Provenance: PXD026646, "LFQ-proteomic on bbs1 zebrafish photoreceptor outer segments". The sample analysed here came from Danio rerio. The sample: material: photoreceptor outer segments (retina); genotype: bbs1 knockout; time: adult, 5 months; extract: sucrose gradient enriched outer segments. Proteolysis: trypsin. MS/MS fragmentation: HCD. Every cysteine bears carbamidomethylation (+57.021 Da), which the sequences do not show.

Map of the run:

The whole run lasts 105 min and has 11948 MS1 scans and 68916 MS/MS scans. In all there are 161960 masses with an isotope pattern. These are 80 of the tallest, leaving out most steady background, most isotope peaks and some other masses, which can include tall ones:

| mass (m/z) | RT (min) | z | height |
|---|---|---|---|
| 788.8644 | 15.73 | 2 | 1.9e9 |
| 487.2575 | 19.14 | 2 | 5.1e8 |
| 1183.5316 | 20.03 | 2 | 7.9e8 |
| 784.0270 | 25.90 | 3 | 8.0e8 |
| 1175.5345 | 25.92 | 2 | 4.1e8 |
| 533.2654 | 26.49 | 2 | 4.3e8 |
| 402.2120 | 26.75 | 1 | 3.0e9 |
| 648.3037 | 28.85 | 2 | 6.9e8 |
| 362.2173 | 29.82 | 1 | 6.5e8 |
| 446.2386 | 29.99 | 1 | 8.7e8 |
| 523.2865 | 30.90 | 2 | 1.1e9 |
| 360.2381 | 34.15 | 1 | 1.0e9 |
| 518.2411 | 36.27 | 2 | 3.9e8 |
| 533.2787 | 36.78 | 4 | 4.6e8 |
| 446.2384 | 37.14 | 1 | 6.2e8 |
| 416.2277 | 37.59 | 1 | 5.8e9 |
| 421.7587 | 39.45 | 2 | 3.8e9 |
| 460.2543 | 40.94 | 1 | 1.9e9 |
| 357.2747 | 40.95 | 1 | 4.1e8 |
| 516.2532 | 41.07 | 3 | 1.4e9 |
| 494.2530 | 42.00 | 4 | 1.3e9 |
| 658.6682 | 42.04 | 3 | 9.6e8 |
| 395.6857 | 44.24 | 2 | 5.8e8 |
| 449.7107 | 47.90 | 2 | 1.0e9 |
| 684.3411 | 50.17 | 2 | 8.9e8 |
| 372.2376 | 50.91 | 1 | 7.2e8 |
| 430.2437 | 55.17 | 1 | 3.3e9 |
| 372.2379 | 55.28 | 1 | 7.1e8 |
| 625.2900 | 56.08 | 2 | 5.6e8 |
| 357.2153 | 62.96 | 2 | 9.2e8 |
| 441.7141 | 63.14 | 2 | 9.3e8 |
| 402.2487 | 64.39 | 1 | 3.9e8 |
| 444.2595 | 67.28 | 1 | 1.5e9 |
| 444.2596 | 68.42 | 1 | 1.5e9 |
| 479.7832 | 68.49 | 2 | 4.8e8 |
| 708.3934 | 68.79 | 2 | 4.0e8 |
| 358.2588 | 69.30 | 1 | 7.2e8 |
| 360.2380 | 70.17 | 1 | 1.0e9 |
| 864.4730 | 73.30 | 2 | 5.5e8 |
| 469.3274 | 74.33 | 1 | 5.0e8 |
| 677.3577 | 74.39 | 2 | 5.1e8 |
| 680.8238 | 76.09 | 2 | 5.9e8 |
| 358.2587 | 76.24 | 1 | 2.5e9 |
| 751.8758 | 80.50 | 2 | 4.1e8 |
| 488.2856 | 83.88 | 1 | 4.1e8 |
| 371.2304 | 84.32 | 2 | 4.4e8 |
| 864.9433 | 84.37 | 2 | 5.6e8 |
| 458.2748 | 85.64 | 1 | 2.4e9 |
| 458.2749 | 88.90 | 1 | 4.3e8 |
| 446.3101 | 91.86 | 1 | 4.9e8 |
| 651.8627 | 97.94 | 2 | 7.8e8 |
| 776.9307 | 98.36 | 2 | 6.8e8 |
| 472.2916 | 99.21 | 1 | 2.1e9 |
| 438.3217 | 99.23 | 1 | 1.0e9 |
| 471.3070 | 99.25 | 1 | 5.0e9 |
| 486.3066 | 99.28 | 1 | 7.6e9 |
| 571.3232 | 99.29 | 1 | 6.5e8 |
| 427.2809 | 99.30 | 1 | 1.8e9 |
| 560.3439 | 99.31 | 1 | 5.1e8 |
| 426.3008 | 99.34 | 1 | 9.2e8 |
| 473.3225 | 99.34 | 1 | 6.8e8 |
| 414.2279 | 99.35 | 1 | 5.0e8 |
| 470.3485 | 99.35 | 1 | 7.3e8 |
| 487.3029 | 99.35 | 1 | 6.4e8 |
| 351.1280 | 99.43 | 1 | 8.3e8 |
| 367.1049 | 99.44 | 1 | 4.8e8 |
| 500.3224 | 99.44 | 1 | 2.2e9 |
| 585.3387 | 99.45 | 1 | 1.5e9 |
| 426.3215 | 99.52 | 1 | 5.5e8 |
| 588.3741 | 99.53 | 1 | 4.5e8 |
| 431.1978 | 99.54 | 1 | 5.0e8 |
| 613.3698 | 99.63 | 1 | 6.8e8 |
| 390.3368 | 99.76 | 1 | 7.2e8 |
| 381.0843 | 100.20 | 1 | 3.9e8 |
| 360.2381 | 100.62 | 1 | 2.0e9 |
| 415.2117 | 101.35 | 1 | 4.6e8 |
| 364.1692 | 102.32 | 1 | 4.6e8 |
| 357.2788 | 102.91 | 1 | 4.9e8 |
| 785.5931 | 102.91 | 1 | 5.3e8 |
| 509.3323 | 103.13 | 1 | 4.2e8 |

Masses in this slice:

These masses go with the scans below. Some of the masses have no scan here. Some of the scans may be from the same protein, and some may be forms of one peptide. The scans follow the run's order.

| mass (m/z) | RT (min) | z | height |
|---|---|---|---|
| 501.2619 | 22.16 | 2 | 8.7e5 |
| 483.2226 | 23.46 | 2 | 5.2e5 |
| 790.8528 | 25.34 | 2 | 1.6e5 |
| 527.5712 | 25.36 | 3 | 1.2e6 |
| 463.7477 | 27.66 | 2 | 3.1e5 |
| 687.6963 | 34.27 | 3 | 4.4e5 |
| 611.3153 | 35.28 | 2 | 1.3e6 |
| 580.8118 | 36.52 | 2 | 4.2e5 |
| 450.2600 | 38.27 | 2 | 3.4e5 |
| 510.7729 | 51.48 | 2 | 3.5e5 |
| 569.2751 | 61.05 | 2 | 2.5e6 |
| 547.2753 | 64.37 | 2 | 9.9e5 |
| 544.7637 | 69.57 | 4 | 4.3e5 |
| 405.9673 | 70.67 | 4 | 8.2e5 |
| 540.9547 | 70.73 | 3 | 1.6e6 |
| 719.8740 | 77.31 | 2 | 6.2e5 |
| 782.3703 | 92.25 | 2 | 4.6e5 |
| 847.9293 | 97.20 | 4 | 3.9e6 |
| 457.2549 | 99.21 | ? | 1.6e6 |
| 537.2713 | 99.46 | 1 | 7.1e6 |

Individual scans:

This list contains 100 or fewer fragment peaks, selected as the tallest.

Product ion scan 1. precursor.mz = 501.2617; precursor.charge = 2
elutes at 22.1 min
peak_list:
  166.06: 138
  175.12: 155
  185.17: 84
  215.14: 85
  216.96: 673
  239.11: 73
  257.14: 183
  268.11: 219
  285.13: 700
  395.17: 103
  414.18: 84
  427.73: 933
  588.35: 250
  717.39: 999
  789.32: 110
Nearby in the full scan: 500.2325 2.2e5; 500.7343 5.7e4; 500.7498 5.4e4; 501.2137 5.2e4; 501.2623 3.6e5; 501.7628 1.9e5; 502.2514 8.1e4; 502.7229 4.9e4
Ranking:
1. FHENTVVR (confidence 99%)
Protein: Galectin (lgals3a, A0AB13A476)
Peak annotations: 175.12: y1; 588.35: y5; 717.39: y6; 427.73: y7²⁺; 285.13: b2; 414.18: b3; 257.14: a2

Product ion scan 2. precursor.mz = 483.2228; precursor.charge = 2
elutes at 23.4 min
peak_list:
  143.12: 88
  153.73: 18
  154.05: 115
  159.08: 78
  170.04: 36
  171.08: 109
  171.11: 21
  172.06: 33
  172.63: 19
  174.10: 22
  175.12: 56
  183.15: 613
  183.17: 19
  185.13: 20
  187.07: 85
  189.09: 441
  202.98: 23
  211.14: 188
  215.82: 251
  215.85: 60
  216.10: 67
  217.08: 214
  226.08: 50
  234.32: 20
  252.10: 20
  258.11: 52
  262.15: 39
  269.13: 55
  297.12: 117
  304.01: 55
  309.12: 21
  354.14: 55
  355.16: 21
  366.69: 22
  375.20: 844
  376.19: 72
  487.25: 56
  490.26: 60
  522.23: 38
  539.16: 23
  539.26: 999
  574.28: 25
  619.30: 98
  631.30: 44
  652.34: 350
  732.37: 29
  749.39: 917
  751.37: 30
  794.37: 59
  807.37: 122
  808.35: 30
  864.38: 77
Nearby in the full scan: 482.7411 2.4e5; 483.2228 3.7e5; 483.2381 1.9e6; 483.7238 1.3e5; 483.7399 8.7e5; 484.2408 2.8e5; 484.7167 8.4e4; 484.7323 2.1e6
Ranking:
1. TGGMEDVTR (confidence 90%)
Protein: Galectin (lgals3a, A0AB13A476)
Peak annotations: 175.12: y1; 490.26: y4; 619.30: y5; 807.37: y7; 159.08: b2; 216.10: b3

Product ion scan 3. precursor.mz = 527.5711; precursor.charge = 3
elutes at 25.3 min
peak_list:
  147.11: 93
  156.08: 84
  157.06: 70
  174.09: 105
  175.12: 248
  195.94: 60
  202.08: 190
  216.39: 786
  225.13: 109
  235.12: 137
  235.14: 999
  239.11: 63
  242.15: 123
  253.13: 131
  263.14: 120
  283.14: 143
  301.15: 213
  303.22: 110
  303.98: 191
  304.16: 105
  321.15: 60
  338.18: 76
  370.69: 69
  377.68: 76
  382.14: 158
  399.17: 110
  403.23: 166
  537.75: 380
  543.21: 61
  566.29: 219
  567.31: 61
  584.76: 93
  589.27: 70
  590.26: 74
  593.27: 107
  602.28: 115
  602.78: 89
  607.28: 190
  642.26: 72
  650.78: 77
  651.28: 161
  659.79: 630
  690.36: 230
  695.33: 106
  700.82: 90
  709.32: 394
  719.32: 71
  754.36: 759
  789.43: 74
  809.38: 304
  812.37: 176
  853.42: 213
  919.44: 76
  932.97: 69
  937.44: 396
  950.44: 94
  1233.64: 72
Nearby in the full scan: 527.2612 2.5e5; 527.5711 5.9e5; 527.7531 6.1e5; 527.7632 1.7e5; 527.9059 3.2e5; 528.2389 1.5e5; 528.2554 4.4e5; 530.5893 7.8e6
Ranking:
1. YVDEHQNEYVER (confidence 99%)
Protein: Cytosolic non-specific dipeptidase isoform X1 (cndp2, A0AC58HXJ6)
Peak annotations: 175.12: y1; 304.16: y2; 403.23: y3; 566.29: y4; 695.33: y5; 809.38: y6; 937.44: y7; 537.75: y8²⁺; 602.28: y9²⁺; 659.79: y10²⁺; 709.32: y11²⁺; 263.14: b2; 919.44: y7-H2O; 593.27: y9-H2O²⁺; 650.78: y10-H2O²⁺; 651.28: y10-NH3²⁺; 700.82: y11-NH3²⁺; 235.14: a2; 382.14: internal DEH

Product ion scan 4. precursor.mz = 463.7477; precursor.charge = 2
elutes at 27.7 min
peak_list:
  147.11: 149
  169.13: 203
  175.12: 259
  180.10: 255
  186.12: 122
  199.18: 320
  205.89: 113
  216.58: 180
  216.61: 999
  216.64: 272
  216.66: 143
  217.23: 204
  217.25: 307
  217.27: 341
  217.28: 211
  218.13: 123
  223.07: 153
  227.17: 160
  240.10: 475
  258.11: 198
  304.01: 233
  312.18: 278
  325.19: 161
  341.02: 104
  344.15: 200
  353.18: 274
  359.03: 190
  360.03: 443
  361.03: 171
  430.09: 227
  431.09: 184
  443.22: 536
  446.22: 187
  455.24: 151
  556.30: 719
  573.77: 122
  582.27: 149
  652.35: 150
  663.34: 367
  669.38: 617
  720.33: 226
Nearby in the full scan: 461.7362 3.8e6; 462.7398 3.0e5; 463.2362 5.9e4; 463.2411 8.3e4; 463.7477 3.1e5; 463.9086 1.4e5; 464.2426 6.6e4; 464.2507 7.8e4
Ranking:
1. EQILMHR (confidence 98%)
Protein: Cytosolic non-specific dipeptidase isoform X1 (cndp2, A0AC58HXJ6)
Peak annotations: 175.12: y1; 312.18: y2; 443.22: y3; 556.30: y4; 669.38: y5; 258.11: b2; 652.35: y5-NH3; 240.10: b2-H2O; 353.18: b3-H2O

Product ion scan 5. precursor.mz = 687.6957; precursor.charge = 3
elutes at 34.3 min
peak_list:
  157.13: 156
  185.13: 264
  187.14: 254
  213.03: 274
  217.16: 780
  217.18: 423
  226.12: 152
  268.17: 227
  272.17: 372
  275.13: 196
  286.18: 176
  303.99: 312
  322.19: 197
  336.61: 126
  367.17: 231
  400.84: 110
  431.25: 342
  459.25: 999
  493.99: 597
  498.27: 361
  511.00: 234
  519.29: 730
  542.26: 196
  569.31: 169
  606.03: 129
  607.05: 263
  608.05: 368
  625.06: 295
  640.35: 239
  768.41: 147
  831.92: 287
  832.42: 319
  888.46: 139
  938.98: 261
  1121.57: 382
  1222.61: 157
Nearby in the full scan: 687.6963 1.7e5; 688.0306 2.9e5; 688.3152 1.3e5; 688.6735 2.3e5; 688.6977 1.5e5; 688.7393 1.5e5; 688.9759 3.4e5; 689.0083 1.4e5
Ranking:
1. IATITTTHTPQQQAAPEPR (confidence 99%)
Protein: Membrane-associated guanylate kinase, WW and PDZ domain-containing protein 1 (magi1b, A0A8M2B284)
Peak annotations: 272.17: y2; 498.27: y4; 569.31: y5; 640.35: y6; 768.41: y7; 1121.57: y10; 1222.61: y11; 831.92: y15²⁺; 888.46: y16²⁺; 938.98: y17²⁺; 185.13: b2; 286.18: b3; 519.29: b10²⁺; 268.17: b3-H2O; 157.13: a2; 832.42: y15²⁺ iso1

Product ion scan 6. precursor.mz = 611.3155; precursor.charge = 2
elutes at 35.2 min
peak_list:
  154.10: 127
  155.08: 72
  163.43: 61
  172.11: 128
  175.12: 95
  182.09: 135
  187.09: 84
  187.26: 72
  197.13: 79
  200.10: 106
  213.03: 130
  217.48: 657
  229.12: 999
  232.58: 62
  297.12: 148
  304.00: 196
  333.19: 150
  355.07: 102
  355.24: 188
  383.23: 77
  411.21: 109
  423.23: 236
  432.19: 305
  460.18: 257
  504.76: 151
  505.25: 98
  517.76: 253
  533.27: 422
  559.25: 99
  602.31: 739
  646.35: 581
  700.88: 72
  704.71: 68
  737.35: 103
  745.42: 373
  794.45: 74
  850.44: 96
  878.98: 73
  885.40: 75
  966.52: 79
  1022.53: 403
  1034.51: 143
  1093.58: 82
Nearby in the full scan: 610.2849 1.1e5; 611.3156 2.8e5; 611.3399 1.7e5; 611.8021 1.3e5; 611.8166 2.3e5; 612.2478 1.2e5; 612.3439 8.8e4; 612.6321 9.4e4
Ranking:
1. QAGGYVIAEGTR (confidence 99%)
Protein: Regucalcin (rgn, Q6TLF6)
Peak annotations: 175.12: y1; 333.19: y3; 533.27: y5; 646.35: y6; 745.42: y7; 1022.53: y10; 1093.58: y11; 200.10: b2; 182.09: b2-H2O; 297.12: b4-NH3; 460.18: b5-NH3; 559.25: b6-NH3; 172.11: a2; 602.31: p-H2O²⁺

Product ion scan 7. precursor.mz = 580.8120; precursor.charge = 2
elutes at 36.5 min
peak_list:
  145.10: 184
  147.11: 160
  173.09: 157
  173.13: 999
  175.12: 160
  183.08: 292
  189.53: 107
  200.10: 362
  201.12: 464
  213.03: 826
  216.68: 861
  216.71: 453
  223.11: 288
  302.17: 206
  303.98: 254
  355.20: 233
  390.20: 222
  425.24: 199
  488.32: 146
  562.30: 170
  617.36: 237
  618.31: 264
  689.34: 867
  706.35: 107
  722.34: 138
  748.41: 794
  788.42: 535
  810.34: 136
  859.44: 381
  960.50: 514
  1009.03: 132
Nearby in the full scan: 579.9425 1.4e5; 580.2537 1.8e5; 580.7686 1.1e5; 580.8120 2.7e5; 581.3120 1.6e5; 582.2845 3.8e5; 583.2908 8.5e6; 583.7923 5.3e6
Ranking:
1. SITAVAEVNEK (confidence 99%)
Protein: Regucalcin (rgn, Q6TLF6)
Peak annotations: 147.11: y1; 390.20: y3; 618.31: y5; 689.34: y6; 788.42: y7; 859.44: y8; 960.50: y9; 201.12: b2; 302.17: b3; 355.20: b4-H2O; 173.13: a2; 145.10: internal TA-CO; 173.09: internal TA

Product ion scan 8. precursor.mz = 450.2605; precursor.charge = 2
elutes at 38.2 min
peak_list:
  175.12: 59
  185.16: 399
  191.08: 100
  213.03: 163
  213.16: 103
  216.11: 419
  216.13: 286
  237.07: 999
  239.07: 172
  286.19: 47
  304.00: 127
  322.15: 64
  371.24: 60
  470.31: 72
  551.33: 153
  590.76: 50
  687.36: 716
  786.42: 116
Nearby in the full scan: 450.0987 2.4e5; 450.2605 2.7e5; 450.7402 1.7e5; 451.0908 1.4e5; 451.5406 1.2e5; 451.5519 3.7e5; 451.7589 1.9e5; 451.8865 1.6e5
Ranking:
1. LVGCVVPR (confidence 99%)
Protein: Regucalcin (rgn, Q6TLF6)
Peak annotations: 175.12: y1; 371.24: y3; 470.31: y4; 687.36: y6; 213.16: b2; 185.16: a2

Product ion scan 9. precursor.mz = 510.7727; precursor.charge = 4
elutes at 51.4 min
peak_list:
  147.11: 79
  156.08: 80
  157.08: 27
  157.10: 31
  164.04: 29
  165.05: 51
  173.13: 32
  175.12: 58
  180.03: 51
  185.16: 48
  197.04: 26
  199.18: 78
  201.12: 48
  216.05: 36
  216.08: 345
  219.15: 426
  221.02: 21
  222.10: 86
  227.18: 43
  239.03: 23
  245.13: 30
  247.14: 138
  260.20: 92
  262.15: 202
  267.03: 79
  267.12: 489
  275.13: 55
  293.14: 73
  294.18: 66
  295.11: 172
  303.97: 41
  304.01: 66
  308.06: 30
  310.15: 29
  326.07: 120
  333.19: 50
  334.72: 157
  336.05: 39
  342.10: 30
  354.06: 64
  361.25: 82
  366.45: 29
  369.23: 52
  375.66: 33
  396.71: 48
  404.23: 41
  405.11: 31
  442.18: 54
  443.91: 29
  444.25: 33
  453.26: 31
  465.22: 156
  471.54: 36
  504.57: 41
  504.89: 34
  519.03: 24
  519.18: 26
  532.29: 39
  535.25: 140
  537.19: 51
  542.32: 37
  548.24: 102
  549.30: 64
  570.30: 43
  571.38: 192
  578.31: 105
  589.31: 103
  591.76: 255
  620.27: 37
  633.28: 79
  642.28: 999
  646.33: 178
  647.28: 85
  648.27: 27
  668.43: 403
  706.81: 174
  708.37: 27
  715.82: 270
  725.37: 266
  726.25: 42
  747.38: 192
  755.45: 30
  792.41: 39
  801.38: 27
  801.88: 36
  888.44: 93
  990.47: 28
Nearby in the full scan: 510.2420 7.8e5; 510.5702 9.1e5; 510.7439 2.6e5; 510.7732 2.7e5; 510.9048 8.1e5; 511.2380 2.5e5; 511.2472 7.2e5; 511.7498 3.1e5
Ranking: no confident match

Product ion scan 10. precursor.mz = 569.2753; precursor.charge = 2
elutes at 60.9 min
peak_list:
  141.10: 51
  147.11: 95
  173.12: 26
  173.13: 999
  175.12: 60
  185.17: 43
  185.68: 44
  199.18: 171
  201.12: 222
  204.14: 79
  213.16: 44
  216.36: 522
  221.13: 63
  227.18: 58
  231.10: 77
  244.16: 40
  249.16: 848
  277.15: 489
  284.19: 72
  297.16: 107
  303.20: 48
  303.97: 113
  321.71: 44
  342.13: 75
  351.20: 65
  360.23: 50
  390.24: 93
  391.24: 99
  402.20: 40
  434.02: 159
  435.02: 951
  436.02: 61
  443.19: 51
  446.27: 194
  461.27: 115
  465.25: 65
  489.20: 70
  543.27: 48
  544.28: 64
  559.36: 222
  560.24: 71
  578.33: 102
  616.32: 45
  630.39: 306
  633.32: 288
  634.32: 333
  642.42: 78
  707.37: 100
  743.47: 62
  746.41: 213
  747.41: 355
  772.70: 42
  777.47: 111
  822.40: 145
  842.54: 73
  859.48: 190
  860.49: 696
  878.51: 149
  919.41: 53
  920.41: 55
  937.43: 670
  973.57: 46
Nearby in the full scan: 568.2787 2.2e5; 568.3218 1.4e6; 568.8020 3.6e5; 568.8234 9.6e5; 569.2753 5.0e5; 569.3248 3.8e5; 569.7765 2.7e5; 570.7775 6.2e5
Ranking:
1. SLDDELNGFK (confidence 99%)
Protein: Septin (septin6, A0A8M2BKJ6)
Peak annotations: 147.11: y1; 351.20: y3; 465.25: y4; 578.33: y5; 707.37: y6; 822.40: y7; 937.43: y8; 201.12: b2; 277.15: y2-NH3; 919.41: y8-H2O; 920.41: y8-NH3; 173.13: a2

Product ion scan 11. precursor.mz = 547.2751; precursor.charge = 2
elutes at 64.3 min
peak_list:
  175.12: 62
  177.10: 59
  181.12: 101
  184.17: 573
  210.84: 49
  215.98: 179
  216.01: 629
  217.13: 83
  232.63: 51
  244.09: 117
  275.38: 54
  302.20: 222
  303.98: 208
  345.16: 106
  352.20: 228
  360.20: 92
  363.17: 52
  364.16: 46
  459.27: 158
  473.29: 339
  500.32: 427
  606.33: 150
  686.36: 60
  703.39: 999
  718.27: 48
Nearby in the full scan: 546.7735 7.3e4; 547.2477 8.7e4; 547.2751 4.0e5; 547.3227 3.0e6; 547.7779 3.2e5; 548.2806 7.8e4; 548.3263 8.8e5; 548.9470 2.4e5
Ranking:
1. EGGFPFVQGR (confidence 99%)
Protein: Galectin (lgals3a, A0AB13A476)
Peak annotations: 175.12: y1; 360.20: y3; 459.27: y4; 606.33: y5; 703.39: y6; 352.20: y6²⁺; 244.09: b3; 686.36: y6-NH3

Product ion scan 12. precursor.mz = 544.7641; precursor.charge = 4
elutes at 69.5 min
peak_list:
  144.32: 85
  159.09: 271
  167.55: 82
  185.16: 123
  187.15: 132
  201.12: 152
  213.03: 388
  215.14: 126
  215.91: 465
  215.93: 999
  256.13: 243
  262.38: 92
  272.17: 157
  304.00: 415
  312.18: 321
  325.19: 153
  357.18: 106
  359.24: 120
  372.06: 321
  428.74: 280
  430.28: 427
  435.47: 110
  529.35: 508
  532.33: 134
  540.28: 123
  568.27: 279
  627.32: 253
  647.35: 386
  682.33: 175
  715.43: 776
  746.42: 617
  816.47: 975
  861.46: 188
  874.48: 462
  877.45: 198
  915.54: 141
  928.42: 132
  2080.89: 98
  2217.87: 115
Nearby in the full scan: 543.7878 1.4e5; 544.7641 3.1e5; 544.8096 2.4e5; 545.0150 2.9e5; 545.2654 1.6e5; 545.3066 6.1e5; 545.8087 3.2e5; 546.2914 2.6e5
Ranking:
1. HFDQVHLSNGLDWSLDHR (confidence 90%)
Protein: Regucalcin (rgn, Q6TLF6)
Peak annotations: 312.18: y2; 540.28: y4; 627.32: y5; 928.42: y7; 877.45: b7; 568.27: b10²⁺; 682.33: b12²⁺; 159.09: imm W
Likely interfering peptide: ITQVDFLPR, 2+, precursor 544.81. Ions: 215.14: b2; 272.17: y2; 532.33: y4; 647.35: y5; 746.42: y6; 874.48: y7

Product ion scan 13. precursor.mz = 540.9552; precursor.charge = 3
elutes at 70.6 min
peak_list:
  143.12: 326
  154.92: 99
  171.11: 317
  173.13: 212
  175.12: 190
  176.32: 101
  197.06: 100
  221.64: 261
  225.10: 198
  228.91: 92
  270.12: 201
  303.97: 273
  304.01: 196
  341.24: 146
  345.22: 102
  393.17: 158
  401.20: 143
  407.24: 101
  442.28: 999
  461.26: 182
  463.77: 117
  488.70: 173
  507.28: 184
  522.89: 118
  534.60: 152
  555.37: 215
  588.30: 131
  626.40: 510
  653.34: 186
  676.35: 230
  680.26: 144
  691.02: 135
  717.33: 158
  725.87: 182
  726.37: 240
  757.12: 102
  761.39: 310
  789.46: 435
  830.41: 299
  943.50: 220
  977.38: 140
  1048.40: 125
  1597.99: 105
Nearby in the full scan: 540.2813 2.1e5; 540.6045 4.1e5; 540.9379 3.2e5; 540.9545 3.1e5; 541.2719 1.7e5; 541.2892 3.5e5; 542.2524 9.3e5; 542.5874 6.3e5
Ranking:
1. VAVDGVHLLEFEHR (confidence 99%)
Protein: Galectin (lgals3a, A0AB13A476)
Peak annotations: 175.12: y1; 588.30: y4; 717.33: y5; 830.41: y6; 943.50: y7; 676.35: y11²⁺; 725.87: y12²⁺; 761.39: y13²⁺; 171.11: b2; 143.12: a2; 726.37: y12²⁺ iso1

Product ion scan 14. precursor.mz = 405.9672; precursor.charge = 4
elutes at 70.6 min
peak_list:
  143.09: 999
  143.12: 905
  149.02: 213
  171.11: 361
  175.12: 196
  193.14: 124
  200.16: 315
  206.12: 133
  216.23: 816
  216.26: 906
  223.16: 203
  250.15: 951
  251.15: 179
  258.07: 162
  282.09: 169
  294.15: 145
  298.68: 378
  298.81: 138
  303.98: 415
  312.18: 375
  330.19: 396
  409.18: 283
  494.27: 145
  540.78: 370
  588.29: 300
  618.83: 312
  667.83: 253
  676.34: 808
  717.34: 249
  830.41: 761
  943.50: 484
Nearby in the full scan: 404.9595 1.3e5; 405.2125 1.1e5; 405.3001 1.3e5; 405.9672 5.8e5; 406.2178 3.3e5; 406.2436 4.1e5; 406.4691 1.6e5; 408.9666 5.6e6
The same neutral mass as scan 13, at another charge and at about the same time. The peaks in common include scan 13's b2, y1, y4, y5, y6, y7 and y11²⁺.
Ranking:
1. VAVDGVHLLEFEHR (confidence 99%)
Protein: Galectin (lgals3a, A0AB13A476)
Peak annotations: 175.12: y1; 312.18: y2; 588.29: y4; 717.34: y5; 830.41: y6; 943.50: y7; 540.78: y8²⁺; 618.83: y10²⁺; 676.34: y11²⁺; 171.11: b2; 667.83: y11-NH3²⁺; 143.12: a2; 223.16: internal HL-CO; 251.15: internal HL; 294.15: internal GVH; 409.18: internal DGVH

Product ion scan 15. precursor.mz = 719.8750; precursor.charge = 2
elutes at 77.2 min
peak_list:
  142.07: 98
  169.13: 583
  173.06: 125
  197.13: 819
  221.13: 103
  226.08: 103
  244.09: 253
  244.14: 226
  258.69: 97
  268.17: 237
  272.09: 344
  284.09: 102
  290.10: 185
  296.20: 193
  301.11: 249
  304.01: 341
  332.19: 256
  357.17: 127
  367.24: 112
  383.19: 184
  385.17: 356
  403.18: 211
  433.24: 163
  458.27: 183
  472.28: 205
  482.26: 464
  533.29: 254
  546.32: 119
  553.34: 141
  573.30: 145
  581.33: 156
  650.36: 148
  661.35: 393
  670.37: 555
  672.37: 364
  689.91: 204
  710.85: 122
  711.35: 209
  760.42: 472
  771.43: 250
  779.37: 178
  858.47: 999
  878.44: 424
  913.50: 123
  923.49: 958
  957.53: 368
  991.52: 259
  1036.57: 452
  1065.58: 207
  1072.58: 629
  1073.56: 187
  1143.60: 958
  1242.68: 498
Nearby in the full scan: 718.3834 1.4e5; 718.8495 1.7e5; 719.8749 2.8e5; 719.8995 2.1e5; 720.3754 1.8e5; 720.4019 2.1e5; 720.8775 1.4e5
Ranking:
1. DSSLLYVDITGQK (confidence 99%)
Protein: Regucalcin (rgn, Q6TLF6)
Peak annotations: 332.19: y3; 433.24: y4; 661.35: y6; 760.42: y7; 923.49: y8; 1036.57: y9; 290.10: b3; 403.18: b4; 272.09: b3-H2O; 385.17: b4-H2O

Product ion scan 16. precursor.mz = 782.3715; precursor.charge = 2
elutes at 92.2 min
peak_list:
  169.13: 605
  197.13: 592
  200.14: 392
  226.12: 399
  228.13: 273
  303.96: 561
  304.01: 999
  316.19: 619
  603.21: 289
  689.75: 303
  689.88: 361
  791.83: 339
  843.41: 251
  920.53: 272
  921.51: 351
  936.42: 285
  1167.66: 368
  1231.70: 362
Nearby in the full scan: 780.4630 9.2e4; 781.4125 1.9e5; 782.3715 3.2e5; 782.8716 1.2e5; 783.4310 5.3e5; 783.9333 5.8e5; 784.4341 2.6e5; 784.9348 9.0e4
Ranking:
1. NLSDFDLMSPQPVT (confidence 60%)
2. something else (confidence 40%)
Protein: Mitochondrial import receptor subunit TOM6 homolog (tomm6, X1WBS5), if the peptide is right
Peak annotations: 316.19: y3; 228.13: b2; 936.42: b8; 200.14: a2

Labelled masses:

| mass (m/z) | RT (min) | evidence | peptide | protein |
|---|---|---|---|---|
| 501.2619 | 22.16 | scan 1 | FHENTVVR | lgals3a |
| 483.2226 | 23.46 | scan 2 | TGGMEDVTR | lgals3a |
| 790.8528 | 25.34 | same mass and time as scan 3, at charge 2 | YVDEHQNEYVER | cndp2 |
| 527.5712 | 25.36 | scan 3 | YVDEHQNEYVER | cndp2 |
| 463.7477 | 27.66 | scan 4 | EQILMHR | cndp2 |
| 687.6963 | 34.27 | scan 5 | IATITTTHTPQQQAAPEPR | magi1b |
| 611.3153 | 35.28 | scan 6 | QAGGYVIAEGTR | rgn |
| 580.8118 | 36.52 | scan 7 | SITAVAEVNEK | rgn |
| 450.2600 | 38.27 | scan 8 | LVGCVVPR | rgn |
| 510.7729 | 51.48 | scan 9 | not assigned | - |
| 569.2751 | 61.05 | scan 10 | SLDDELNGFK | septin6 |
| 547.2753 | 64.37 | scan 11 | EGGFPFVQGR | lgals3a |
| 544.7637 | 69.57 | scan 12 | HFDQVHLSNGLDWSLDHR | rgn |
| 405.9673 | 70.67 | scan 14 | VAVDGVHLLEFEHR | lgals3a |
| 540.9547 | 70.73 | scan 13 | VAVDGVHLLEFEHR | lgals3a |
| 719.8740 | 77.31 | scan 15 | DSSLLYVDITGQK | rgn |
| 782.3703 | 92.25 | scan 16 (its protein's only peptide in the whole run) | NLSDFDLMSPQPVT (uncertain) | tomm6, if the peptide is right (rests on one peptide) |
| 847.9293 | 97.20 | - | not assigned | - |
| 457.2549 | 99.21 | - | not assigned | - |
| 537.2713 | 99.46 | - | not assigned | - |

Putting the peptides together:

- Scans 1, 2, 11, 13 and 14: 4 peptides of Galectin (lgals3a, A0AB13A476). These scans cover residues 284-291, 305-314 and 329-351 of its 368 residues.
- Scans 3 and 4: 2 peptides of Cytosolic non-specific dipeptidase isoform X1 (cndp2, A0AC58HXJ6). These scans cover residues 10-21 and 302-308 of its 474 residues.
- Scans 6, 7, 8, 12 and 15: 5 peptides of Regucalcin (rgn, Q6TLF6). These scans cover residues 26-38, 57-76, 86-96 and 142-159 of its 295 residues.